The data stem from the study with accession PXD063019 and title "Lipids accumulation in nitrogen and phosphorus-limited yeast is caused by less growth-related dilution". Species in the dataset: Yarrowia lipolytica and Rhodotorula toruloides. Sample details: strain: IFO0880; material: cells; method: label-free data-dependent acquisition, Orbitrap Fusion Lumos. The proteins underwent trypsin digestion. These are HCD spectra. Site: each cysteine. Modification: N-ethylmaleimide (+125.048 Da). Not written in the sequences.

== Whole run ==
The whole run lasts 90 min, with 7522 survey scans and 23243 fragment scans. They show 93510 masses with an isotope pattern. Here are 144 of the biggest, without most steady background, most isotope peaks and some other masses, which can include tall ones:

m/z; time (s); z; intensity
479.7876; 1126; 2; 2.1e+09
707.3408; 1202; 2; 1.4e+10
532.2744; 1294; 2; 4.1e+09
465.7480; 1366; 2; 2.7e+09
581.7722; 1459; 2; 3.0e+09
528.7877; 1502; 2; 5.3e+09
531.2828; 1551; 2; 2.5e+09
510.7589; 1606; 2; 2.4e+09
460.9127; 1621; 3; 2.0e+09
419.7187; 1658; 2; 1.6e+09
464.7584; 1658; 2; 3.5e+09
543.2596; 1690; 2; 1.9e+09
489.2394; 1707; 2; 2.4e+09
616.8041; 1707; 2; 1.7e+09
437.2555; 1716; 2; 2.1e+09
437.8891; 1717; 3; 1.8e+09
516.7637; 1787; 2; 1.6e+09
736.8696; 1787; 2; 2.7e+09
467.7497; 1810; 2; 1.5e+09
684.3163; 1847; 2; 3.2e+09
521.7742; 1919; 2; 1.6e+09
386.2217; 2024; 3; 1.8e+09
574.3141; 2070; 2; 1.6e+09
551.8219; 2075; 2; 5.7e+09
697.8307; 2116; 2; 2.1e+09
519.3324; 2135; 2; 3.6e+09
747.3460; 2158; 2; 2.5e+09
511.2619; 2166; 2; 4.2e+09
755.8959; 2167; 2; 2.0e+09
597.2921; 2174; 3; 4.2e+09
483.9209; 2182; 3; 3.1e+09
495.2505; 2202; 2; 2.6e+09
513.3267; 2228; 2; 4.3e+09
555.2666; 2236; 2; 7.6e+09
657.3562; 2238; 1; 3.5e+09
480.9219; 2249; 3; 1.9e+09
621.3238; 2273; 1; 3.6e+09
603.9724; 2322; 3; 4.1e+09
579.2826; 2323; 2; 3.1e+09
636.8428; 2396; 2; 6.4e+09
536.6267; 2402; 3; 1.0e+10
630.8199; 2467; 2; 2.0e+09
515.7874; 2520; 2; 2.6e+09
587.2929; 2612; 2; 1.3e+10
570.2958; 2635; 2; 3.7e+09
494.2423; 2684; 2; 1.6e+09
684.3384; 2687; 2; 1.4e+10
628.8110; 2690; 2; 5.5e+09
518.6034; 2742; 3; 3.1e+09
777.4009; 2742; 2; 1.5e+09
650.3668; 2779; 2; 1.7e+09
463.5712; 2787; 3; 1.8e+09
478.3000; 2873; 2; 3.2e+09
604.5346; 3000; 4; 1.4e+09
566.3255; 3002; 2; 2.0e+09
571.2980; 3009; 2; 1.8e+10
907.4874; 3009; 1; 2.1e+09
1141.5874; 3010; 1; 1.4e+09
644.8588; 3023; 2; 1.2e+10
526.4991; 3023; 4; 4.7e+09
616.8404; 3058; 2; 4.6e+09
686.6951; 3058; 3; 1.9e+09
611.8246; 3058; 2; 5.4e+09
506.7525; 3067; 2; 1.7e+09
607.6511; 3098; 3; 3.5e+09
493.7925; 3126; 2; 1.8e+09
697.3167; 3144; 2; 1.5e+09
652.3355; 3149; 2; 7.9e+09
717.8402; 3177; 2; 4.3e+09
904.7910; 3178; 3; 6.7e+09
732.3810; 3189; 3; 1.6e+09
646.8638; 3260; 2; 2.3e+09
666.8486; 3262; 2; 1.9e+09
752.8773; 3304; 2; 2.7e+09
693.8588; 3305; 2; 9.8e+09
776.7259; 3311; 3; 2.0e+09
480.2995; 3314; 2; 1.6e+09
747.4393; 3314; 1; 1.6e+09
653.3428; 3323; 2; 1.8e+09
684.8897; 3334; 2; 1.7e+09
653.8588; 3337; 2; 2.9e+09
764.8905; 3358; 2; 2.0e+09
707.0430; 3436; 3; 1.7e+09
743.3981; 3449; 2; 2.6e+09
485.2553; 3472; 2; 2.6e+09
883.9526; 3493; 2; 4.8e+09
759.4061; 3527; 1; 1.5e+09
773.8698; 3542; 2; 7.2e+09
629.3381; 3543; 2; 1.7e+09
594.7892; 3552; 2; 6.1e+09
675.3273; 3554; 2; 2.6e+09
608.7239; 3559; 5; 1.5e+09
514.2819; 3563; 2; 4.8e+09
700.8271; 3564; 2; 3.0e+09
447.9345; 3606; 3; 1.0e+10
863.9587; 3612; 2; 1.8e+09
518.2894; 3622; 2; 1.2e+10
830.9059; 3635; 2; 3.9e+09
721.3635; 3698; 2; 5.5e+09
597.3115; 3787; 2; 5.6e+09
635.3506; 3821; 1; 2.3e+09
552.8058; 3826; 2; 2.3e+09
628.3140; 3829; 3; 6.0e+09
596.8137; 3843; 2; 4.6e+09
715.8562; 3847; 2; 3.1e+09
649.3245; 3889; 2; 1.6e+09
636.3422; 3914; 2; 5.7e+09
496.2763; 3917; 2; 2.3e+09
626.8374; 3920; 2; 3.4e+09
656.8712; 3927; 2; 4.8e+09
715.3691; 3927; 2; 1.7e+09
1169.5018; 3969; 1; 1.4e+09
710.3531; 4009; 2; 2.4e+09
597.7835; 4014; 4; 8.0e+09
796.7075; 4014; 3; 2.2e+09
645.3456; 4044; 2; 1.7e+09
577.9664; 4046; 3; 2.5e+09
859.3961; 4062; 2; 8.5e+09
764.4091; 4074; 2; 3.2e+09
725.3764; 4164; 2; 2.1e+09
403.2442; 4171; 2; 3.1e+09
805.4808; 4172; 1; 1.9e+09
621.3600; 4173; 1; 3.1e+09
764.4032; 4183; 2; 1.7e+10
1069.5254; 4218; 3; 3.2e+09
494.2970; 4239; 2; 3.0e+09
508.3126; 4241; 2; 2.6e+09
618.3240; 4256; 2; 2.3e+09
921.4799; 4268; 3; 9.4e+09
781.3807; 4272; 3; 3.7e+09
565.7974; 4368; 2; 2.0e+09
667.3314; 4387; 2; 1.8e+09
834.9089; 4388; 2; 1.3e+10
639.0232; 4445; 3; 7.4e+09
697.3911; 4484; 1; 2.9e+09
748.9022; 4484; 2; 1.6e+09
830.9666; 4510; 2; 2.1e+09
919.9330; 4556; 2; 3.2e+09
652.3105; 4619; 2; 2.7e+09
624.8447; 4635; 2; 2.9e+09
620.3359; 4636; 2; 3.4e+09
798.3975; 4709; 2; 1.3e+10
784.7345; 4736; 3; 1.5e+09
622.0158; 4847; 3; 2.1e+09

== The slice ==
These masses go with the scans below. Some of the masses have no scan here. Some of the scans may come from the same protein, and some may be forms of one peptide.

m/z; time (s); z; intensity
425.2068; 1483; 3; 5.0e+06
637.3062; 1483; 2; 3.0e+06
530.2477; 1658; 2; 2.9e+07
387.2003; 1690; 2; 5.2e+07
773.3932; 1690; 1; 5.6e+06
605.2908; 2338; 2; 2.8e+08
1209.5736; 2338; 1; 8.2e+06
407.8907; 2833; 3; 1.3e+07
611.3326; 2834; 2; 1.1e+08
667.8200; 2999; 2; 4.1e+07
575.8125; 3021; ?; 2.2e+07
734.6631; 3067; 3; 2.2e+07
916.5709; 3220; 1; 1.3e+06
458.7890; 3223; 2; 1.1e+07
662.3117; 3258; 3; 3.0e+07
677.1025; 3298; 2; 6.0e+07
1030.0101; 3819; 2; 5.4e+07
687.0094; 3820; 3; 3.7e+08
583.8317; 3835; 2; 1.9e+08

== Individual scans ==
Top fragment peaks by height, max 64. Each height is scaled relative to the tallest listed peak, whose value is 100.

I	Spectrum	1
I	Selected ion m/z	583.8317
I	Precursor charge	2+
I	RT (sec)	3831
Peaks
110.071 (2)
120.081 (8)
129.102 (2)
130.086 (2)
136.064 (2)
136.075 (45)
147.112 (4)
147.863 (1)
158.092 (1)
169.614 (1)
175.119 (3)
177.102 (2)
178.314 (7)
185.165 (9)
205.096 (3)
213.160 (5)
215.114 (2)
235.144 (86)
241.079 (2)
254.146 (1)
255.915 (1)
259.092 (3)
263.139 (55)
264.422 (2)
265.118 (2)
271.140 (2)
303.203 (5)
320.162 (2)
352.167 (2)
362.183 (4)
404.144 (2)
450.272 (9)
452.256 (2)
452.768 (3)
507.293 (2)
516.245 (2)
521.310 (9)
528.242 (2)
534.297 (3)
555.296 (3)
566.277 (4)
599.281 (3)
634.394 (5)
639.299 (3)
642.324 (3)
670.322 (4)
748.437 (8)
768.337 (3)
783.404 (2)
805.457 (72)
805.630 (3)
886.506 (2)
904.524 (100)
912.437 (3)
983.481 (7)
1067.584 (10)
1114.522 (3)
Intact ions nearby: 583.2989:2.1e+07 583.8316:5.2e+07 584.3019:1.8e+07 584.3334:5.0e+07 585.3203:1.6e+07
Best match: VYVGNLAFGVK 99%
Source protein: RRM domain-containing protein (AAT19DRAFT_12053, A0A2T0AF58)
Fragment matches:
- 147.11: y1 +K
- 303.20: y3 +GV
- 450.27: y4 +F
- 521.31: y5 +A
- 634.39: y6 +L
- 748.44: y7 +N
- 805.46: y8 +G
- 904.52: y9 +V
- 452.77: y9²⁺
- 1067.58: y10 +Y
- 534.30: y10²⁺
- 263.14: b2 +VY
- 129.10: y1-H2O
- 130.09: y1-NH3
- 516.25: b5-NH3
- 235.14: a2
- 177.10: int(FG-CO)
- 205.10: int(FG)
- 271.14: int(VGN)
- 320.16: int(YVG)
- 120.08: F immonium
- 136.08: Y immonium
Probable co-eluting peptide: VLEEYMAELAAHDEK, 3+, precursor 583.28. Ions: b2 213.16, y4 528.24, y5 599.28, y7 783.40, y8 912.44, y9 983.48, y10 1114.52

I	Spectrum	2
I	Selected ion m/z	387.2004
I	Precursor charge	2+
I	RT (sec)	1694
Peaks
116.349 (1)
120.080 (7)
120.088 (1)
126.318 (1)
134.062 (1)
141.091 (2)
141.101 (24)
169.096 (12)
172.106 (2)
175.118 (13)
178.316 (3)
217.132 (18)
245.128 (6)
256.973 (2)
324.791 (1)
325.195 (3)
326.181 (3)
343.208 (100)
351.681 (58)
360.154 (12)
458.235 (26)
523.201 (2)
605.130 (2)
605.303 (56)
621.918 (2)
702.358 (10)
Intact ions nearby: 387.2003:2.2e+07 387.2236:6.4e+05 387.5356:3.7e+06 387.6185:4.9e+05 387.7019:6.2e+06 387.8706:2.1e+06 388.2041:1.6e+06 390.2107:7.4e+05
Best match: APFDPAR 90%
Source protein: RRM domain-containing protein (AAT19DRAFT_12053, A0A2T0AF58)
Fragment matches:
- 175.12: y1 +R
- 343.21: y3 +PA
- 458.24: y4 +D
- 605.30: y5 +F
- 702.36: y6 +P
- 351.68: y6²⁺
- 169.10: b2 +AP
- 325.20: y3-H2O
- 326.18: y3-NH3
- 141.10: a2
- 217.13: int(PF-CO)
- 245.13: int(PF)
- 360.15: int(PFD)
- 120.08: F immonium

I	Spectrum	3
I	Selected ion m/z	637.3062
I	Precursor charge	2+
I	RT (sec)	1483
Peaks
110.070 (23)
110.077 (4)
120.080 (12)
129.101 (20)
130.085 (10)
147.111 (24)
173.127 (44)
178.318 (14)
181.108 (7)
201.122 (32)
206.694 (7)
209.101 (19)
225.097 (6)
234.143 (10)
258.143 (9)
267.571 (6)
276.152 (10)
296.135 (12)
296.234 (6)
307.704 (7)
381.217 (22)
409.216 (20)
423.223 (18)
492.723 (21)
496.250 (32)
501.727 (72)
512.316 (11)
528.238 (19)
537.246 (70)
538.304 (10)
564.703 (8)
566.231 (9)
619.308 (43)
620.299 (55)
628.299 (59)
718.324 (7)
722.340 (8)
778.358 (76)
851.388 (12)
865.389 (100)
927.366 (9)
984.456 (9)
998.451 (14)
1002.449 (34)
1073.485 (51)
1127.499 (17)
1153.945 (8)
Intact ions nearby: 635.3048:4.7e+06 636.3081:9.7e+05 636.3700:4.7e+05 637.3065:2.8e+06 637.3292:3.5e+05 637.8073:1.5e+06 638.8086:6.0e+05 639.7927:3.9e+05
Best match: TVAHSPEEFEK 99%
Source protein: Pre-mRNA-splicing factor CEF1 (FGENESH: predicted gene_3.423, A0A0K3CFY4)
Fragment matches:
- 147.11: y1 +K
- 276.15: y2 +E
- 423.22: y3 +F
- 778.36: y6 +PEE
- 865.39: y7 +S
- 1002.45: y8 +H
- 501.73: y8²⁺
- 1073.49: y9 +A
- 537.25: y9²⁺
- 201.12: b2 +TV
- 409.22: b4 +AH
- 496.25: b5 +S
- 722.34: b7 +PE
- 851.39: b8 +E
- 998.45: b9 +F
- 1127.50: b10 +E
- 129.10: y1-H2O
- 130.09: y1-NH3
- 258.14: y2-H2O
- 492.72: y8-H2O²⁺
- 528.24: y9-H2O²⁺
- 173.13: a2
- 628.30: parent-H2O²⁺
- 181.11: int(AH-CO)
- 209.10: int(AH)
- 225.10: int(HS)
- 296.14: int(AHS)
- 110.07: H immonium
- 120.08: F immonium

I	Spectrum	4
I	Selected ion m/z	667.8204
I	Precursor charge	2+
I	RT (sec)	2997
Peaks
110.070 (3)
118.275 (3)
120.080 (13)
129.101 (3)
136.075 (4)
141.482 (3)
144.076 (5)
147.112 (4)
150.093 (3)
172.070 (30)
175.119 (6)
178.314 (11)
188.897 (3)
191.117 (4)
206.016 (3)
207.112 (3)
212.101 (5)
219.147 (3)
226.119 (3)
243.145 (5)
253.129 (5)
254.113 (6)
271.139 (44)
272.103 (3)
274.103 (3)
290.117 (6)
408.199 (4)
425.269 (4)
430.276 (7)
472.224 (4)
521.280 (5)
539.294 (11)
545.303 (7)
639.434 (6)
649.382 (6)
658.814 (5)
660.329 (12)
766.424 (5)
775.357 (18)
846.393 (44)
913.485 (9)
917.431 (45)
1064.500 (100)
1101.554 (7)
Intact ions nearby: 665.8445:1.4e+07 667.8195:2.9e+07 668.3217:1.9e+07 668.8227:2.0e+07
Best match: NGVFAADDDALAR 99%
Source protein: RHTO0S09e01046g2_1 (RHTO0S_09e01046g, A0A061B3Z0)
Fragment matches:
- 175.12: y1 +R
- 430.28: y4 +ALA
- 545.30: y5 +D
- 660.33: y6 +D
- 775.36: y7 +D
- 846.39: y8 +A
- 917.43: y9 +A
- 1064.50: y10 +F
- 172.07: b2 +NG
- 271.14: b3 +V
- 253.13: b3-H2O
- 254.11: b3-NH3
- 144.08: a2
- 243.15: a3
- 658.81: parent-H2O²⁺
- 120.08: F immonium

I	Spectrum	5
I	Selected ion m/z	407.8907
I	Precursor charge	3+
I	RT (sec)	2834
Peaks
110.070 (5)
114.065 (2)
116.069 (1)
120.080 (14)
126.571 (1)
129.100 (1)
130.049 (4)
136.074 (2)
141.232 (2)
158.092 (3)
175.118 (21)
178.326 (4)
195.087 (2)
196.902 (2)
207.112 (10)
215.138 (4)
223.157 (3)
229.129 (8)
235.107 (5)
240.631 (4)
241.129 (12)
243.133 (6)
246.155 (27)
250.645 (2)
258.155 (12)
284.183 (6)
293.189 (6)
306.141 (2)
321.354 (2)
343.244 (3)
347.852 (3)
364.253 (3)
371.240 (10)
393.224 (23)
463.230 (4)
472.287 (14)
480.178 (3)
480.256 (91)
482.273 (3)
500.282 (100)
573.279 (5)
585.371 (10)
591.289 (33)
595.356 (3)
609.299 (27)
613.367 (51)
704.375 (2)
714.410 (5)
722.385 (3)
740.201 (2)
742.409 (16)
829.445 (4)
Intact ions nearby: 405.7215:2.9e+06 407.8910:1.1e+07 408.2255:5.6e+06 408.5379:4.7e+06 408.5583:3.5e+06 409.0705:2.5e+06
Best match: TRIELESFAR 99%
Source protein: Pre-mRNA-splicing factor CEF1 (FGENESH: predicted gene_3.423, A0A0K3CFY4)
Fragment matches:
- 175.12: y1 +R
- 246.16: y2 +A
- 393.22: y3 +F
- 480.26: y4 +S
- 240.63: y4²⁺
- 609.30: y5 +E
- 722.39: y6 +L
- 258.16: b2 +TR
- 371.24: b3 +I
- 500.28: b4 +E
- 250.65: b4²⁺
- 613.37: b5 +L
- 742.41: b6 +E
- 829.45: b7 +S
- 158.09: y1-NH3
- 229.13: y2-NH3
- 463.23: y4-NH3
- 591.29: y5-H2O
- 704.38: y6-H2O
- 241.13: b2-NH3
- 482.27: b4-H2O
- 595.36: b5-H2O
- 343.24: a3
- 472.29: a4
- 585.37: a5
- 714.41: a6
- 207.11: int(SF-CO)
- 215.14: int(IE-CO)
- 235.11: int(SF)
- 243.13: int(IE)
- 120.08: F immonium

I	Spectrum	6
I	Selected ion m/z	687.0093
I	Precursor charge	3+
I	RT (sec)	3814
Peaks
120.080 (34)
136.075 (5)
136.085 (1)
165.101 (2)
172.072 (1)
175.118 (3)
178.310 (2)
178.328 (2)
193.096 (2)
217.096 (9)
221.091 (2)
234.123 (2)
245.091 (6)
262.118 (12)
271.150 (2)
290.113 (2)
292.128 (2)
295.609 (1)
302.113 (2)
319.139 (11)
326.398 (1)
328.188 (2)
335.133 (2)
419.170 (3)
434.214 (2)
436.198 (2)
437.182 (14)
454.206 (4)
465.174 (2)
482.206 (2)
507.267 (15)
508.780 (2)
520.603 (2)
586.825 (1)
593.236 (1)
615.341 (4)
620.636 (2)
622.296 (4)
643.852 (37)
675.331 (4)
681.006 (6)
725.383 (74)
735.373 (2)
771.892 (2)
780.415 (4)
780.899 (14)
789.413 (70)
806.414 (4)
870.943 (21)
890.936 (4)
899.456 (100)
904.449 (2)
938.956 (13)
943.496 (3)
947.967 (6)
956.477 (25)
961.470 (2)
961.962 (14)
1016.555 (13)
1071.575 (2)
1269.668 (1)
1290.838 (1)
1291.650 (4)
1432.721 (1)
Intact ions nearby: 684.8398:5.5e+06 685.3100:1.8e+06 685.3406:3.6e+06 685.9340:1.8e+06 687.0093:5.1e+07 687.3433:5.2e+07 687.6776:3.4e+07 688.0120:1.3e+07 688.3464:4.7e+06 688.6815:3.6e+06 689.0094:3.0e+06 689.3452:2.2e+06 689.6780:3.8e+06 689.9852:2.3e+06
Best match: FNGYQYGGRPLALDFNAR 99%
Source protein: RRM domain-containing protein (AAT19DRAFT_12053, A0A2T0AF58)
Fragment matches:
- 175.12: y1 +R
- 507.27: y4 +FNA
- 622.30: y5 +D
- 735.37: y6 +L
- 806.41: y7 +A
- 1016.56: y9 +PL
- 508.78: y9²⁺
- 586.83: y10²⁺ +R
- 615.34: y11²⁺ +G
- 643.85: y12²⁺ +G
- 725.38: y13²⁺ +Y
- 789.41: y14²⁺ +Q
- 870.94: y15²⁺ +Y
- 899.46: y16²⁺ +G
- 956.48: y17²⁺ +N
- 262.12: b2 +FN
- 319.14: b3 +G
- 482.21: b4 +Y
- 1269.67: y12-NH3
- 1432.72: y13-NH3
- 780.90: y14-NH3²⁺
- 890.94: y16-NH3²⁺
- 947.97: y17-NH3²⁺
- 245.09: b2-NH3
- 302.11: b3-NH3
- 465.17: b4-NH3
- 593.24: b5-NH3
- 234.12: a2
- 454.21: a4
- 681.01: parent-H2O³⁺
- 172.07: int(NG)
- 193.10: int(GY-CO)
- 221.09: int(GY)
- 271.15: int(GGR)
- 292.13: int(YQ)
- 335.13: int(NGY)
- 434.21: int(YGGR)
- 120.08: F immonium
- 136.08: Y immonium

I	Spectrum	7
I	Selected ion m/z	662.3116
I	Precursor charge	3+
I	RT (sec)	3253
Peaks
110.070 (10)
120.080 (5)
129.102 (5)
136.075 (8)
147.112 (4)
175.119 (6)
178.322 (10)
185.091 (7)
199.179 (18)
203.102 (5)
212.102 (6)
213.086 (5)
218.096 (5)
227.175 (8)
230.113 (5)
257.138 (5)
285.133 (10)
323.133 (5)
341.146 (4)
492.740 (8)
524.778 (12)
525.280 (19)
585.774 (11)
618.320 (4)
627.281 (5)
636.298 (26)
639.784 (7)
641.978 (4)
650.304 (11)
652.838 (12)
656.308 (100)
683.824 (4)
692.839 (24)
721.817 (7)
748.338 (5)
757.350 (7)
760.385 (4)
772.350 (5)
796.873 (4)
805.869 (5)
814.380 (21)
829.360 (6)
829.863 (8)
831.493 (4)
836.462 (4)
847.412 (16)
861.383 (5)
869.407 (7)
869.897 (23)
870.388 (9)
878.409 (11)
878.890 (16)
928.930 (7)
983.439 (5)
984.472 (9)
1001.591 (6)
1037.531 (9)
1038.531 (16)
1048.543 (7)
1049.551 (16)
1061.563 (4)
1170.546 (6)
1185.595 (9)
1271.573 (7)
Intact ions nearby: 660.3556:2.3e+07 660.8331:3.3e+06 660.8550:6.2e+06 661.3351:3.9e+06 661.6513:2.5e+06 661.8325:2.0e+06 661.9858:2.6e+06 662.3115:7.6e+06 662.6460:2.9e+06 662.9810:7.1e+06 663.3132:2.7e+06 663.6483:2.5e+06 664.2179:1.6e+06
Best match: QTQNELTGEHSCIMIR 99%
Source protein: RNA cytidine acetyltransferase (FGENESH: predicted gene_15.219, A0A0K3CQU4)
Fragment matches:
- 175.12: y1 +R
- 760.39: y5
- 847.41: y6 +S
- 984.47: y7 +H
- 492.74: y7²⁺
- 1170.55: y9 +GE
- 585.77: y9²⁺
- 1271.57: y10 +T
- 636.30: y10²⁺
- 692.84: y11²⁺ +L
- 757.35: y12²⁺ +E
- 814.38: y13²⁺ +N
- 878.41: y14²⁺ +Q
- 928.93: y15²⁺ +T
- 230.11: b2 +QT
- 627.28: y10-H2O²⁺
- 683.82: y11-H2O²⁺
- 805.87: y13-NH3²⁺
- 869.41: y14-H2O²⁺
- 869.90: y14-NH3²⁺
- 212.10: b2-H2O
- 213.09: b2-NH3
- 341.15: b3-NH3
- 983.44: b9-H2O
- 656.31: parent-H2O³⁺
- 110.07: H immonium

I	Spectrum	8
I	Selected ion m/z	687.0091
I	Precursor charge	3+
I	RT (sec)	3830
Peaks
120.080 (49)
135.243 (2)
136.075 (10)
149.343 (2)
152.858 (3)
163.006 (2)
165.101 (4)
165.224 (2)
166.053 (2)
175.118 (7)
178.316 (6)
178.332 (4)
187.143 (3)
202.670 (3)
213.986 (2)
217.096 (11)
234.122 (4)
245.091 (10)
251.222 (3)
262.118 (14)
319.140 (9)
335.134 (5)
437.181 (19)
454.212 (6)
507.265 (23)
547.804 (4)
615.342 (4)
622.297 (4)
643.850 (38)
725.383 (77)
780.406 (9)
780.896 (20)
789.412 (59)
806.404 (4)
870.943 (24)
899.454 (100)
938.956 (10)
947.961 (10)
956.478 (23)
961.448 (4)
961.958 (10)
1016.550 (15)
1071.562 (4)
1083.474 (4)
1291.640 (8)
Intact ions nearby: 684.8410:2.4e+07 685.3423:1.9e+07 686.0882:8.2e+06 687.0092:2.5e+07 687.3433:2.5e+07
Same precursor as scan 6 and at about the same time. The peaks in common include that scan's y9, y11²⁺, y12²⁺, y13²⁺, y14²⁺, y15²⁺, y16²⁺ and y17²⁺.
Best match: FNGYQYGGRPLALDFNAR 99%
Source protein: RRM domain-containing protein (AAT19DRAFT_12053, A0A2T0AF58)
Fragment matches:
- 175.12: y1 +R
- 507.27: y4 +FNA
- 622.30: y5 +D
- 1016.55: y9
- 615.34: y11²⁺ +GR
- 643.85: y12²⁺ +G
- 725.38: y13²⁺ +Y
- 789.41: y14²⁺ +Q
- 870.94: y15²⁺ +Y
- 899.45: y16²⁺ +G
- 956.48: y17²⁺ +N
- 262.12: b2 +FN
- 319.14: b3 +G
- 780.41: y14-H2O²⁺
- 780.90: y14-NH3²⁺
- 947.96: y17-NH3²⁺
- 245.09: b2-NH3
- 234.12: a2
- 335.13: int(NGY)
- 120.08: F immonium
- 136.08: Y immonium

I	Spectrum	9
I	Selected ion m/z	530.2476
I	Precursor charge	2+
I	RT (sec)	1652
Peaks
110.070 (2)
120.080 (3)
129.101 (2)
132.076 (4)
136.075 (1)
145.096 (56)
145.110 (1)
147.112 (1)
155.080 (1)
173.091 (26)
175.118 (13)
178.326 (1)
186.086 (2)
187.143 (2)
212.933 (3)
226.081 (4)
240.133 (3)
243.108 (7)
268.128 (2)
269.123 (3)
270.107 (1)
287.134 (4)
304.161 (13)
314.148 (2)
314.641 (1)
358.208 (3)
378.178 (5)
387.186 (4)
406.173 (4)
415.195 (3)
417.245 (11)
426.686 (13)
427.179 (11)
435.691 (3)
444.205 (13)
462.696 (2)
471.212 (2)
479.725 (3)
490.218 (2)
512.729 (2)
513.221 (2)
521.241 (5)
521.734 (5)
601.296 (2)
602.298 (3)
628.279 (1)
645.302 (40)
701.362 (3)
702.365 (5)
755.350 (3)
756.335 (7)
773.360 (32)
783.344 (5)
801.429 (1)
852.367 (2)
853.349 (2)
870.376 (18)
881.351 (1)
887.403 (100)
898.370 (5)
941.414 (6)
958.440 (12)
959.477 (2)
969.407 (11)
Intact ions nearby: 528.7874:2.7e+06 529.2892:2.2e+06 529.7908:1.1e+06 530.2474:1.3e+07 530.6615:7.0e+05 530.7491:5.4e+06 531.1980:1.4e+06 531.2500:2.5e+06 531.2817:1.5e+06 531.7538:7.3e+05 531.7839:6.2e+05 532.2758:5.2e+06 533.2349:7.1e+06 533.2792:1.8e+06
Best match: TANQCLER 99%
Source protein: Pre-mRNA-splicing factor CEF1 (FGENESH: predicted gene_3.423, A0A0K3CFY4)
Fragment matches:
- 175.12: y1 +R
- 304.16: y2 +E
- 417.25: y3 +L
- 645.30: y4 +C
- 773.36: y5 +Q
- 387.19: y5²⁺
- 887.40: y6 +N
- 444.21: y6²⁺
- 958.44: y7 +A
- 479.73: y7²⁺
- 173.09: b2 +TA
- 287.13: b3 +N
- 415.20: b4 +Q
- 756.34: b6 +CL
- 628.28: y4-NH3
- 314.15: y4-H2O²⁺
- 314.64: y4-NH3²⁺
- 755.35: y5-H2O
- 378.18: y5-H2O²⁺
- 870.38: y6-NH3
- 435.69: y6-NH3²⁺
- 941.41: y7-NH3
- 471.21: y7-NH3²⁺
- 155.08: b2-H2O
- 269.12: b3-H2O
- 270.11: b3-NH3
- 145.10: a2
- 521.24: parent-H2O²⁺
- 521.73: parent-NH3²⁺
- 186.09: int(AN)
- 243.11: int(NQ)

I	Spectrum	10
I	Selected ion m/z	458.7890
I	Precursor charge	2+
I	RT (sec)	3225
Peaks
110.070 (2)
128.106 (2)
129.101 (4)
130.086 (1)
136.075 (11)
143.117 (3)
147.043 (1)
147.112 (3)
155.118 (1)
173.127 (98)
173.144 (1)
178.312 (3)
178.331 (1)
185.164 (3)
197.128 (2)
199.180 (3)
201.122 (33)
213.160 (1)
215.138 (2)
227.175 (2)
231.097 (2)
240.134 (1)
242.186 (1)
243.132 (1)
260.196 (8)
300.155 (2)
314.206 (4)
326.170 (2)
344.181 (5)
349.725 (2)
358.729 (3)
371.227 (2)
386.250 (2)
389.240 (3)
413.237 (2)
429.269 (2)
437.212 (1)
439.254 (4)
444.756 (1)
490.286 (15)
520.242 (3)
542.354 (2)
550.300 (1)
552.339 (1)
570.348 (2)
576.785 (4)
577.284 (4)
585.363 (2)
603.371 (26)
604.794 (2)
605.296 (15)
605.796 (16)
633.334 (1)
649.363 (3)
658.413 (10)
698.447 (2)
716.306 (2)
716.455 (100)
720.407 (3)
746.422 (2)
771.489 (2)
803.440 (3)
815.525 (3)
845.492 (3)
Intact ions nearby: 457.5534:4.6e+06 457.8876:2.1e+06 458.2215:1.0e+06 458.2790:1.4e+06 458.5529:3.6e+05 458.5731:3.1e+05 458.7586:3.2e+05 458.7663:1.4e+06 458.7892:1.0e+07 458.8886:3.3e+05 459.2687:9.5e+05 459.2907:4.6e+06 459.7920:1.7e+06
Best match: TVILTELK 99%
Source protein: Uncharacterized protein (FGENESH: predicted gene_14.248, A0A0K3CQ82)
Fragment matches:
- 147.11: y1 +K
- 260.20: y2 +L
- 389.24: y3 +E
- 490.29: y4 +T
- 603.37: y5 +L
- 716.46: y6 +I
- 358.73: y6²⁺
- 815.53: y7 +V
- 201.12: b2 +TV
- 314.21: b3 +I
- 129.10: y1-H2O
- 130.09: y1-NH3
- 242.19: y2-H2O
- 371.23: y3-H2O
- 585.36: y5-H2O
- 698.45: y6-H2O
- 349.73: y6-H2O²⁺
- 173.13: a2
- 185.16: int(VI-CO)
- 197.13: int(LT-H2O)
- 199.18: int(IL-CO)
- 213.16: int(VI)
- 215.14: int(LT)
- 227.18: int(IL)
- 231.10: int(TE)
- 243.13: int(EL)
- 326.17: int(LTE-H2O)
- 344.18: int(LTE)

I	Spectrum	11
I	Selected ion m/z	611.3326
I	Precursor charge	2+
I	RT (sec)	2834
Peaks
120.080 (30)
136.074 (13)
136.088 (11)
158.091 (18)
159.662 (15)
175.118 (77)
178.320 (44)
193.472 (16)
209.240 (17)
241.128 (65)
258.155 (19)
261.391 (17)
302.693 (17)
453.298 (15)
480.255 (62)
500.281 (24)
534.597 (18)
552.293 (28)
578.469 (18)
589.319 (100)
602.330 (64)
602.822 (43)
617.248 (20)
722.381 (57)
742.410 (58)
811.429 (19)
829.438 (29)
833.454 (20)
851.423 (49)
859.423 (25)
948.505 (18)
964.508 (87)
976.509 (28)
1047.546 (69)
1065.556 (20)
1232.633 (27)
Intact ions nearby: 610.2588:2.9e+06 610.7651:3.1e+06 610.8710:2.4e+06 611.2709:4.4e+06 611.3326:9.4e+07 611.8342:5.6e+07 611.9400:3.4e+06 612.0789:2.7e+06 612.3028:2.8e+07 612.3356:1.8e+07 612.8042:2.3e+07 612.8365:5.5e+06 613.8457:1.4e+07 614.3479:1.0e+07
The same neutral mass as scan 5, at another charge and at about the same time. The peaks in common include that scan's b2, b4, b6, b7, y1, y4 and y6.
Best match: TRIELESFAR 99%
Source protein: Pre-mRNA-splicing factor CEF1 (FGENESH: predicted gene_3.423, A0A0K3CFY4)
Fragment matches:
- 175.12: y1 +R
- 480.26: y4 +SFA
- 722.38: y6 +LE
- 851.42: y7 +E
- 964.51: y8 +I
- 258.16: b2 +TR
- 500.28: b4 +IE
- 742.41: b6 +LE
- 829.44: b7 +S
- 976.51: b8 +F
- 1047.55: b9 +A
- 158.09: y1-NH3
- 552.29: y9-NH3²⁺
- 241.13: b2-NH3
- 811.43: b7-H2O
- 602.33: parent-H2O²⁺
- 602.82: parent-NH3²⁺
- 120.08: F immonium

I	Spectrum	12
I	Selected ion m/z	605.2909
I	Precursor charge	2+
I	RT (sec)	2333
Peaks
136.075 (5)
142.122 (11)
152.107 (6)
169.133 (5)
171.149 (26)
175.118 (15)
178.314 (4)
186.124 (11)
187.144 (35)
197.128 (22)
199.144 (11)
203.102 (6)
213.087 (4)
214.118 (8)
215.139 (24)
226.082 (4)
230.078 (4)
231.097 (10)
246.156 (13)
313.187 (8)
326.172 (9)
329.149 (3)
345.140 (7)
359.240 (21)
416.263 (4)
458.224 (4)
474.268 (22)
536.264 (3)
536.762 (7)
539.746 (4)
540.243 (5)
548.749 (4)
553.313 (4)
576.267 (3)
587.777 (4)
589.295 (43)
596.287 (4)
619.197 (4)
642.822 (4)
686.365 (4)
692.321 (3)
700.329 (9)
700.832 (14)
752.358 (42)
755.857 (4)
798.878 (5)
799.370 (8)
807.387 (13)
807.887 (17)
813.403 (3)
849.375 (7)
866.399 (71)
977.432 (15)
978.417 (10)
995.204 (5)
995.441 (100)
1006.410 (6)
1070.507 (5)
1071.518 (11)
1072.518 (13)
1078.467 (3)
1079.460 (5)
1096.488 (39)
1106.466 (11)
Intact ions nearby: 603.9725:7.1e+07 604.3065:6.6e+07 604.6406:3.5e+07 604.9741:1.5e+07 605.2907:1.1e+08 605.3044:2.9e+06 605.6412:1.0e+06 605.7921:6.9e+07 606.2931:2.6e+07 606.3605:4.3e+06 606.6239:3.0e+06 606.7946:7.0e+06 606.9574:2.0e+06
Best match: LTENYDDLAR 99%
Source protein: Pre-mRNA-splicing factor CEF1 (FGENESH: predicted gene_3.423, A0A0K3CFY4)
Fragment matches:
- 175.12: y1 +R
- 246.16: y2 +A
- 359.24: y3 +L
- 474.27: y4 +D
- 589.30: y5 +D
- 752.36: y6 +Y
- 866.40: y7 +N
- 995.44: y8 +E
- 1096.49: y9 +T
- 548.75: y9²⁺
- 215.14: b2 +LT
- 458.22: b4 +EN
- 849.38: y7-NH3
- 977.43: y8-H2O
- 978.42: y8-NH3
- 1079.46: y9-NH3
- 539.75: y9-H2O²⁺
- 197.13: b2-H2O
- 326.17: b3-H2O
- 187.14: a2
- 596.29: parent-H2O²⁺
- 203.10: int(TE-CO)
- 213.09: int(TE-H2O)
- 231.10: int(TE)
- 345.14: int(TEN)
- 136.08: Y immonium
- 540.24: y9-H2O²⁺ isotope

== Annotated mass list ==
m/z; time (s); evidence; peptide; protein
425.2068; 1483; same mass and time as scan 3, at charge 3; TVAHSPEEFEK; Pre-mRNA-splicing factor CEF1 (A0A0K3CFY4)
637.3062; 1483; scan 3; TVAHSPEEFEK; Pre-mRNA-splicing factor CEF1 (A0A0K3CFY4)
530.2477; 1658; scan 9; TANQCLER; Pre-mRNA-splicing factor CEF1 (A0A0K3CFY4)
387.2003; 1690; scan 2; APFDPAR; RRM domain-containing protein (A0A2T0AF58)
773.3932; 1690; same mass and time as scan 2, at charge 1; APFDPAR; RRM domain-containing protein (A0A2T0AF58)
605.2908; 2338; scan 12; LTENYDDLAR; Pre-mRNA-splicing factor CEF1 (A0A0K3CFY4)
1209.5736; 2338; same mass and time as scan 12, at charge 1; LTENYDDLAR; Pre-mRNA-splicing factor CEF1 (A0A0K3CFY4)
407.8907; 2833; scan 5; TRIELESFAR; Pre-mRNA-splicing factor CEF1 (A0A0K3CFY4)
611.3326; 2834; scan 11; TRIELESFAR; Pre-mRNA-splicing factor CEF1 (A0A0K3CFY4)
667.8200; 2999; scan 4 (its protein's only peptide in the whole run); NGVFAADDDALAR; RHTO0S09e01046g2_1 (A0A061B3Z0) (rests on one peptide)
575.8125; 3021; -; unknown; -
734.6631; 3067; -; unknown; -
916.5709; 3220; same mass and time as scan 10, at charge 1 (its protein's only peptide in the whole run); TVILTELK; Uncharacterized protein (A0A0K3CQ82) (rests on one peptide)
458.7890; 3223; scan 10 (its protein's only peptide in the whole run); TVILTELK; Uncharacterized protein (A0A0K3CQ82) (rests on one peptide)
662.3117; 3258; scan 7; QTQNELTGEHSCIMIR; RNA cytidine acetyltransferase (A0A0K3CQU4)
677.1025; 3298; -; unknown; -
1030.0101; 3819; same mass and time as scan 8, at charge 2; FNGYQYGGRPLALDFNAR; RRM domain-containing protein (A0A2T0AF58)
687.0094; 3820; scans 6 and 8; FNGYQYGGRPLALDFNAR; RRM domain-containing protein (A0A2T0AF58)
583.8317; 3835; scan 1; VYVGNLAFGVK; RRM domain-containing protein (A0A2T0AF58)

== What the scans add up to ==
- Scans 1, 2, 6 and 8: 3 peptides of RRM domain-containing protein (AAT19DRAFT_12053, A0A2T0AF58). These scans cover residues 97-103, 125-135 and 470-487 of its 520 residues.
- Scans 3, 5, 9, 11 and 12: 4 peptides of Pre-mRNA-splicing factor CEF1 (FGENESH: predicted gene_3.423, A0A0K3CFY4). These scans cover residues 91-98, 665-675 and 751-770 of its 838 residues.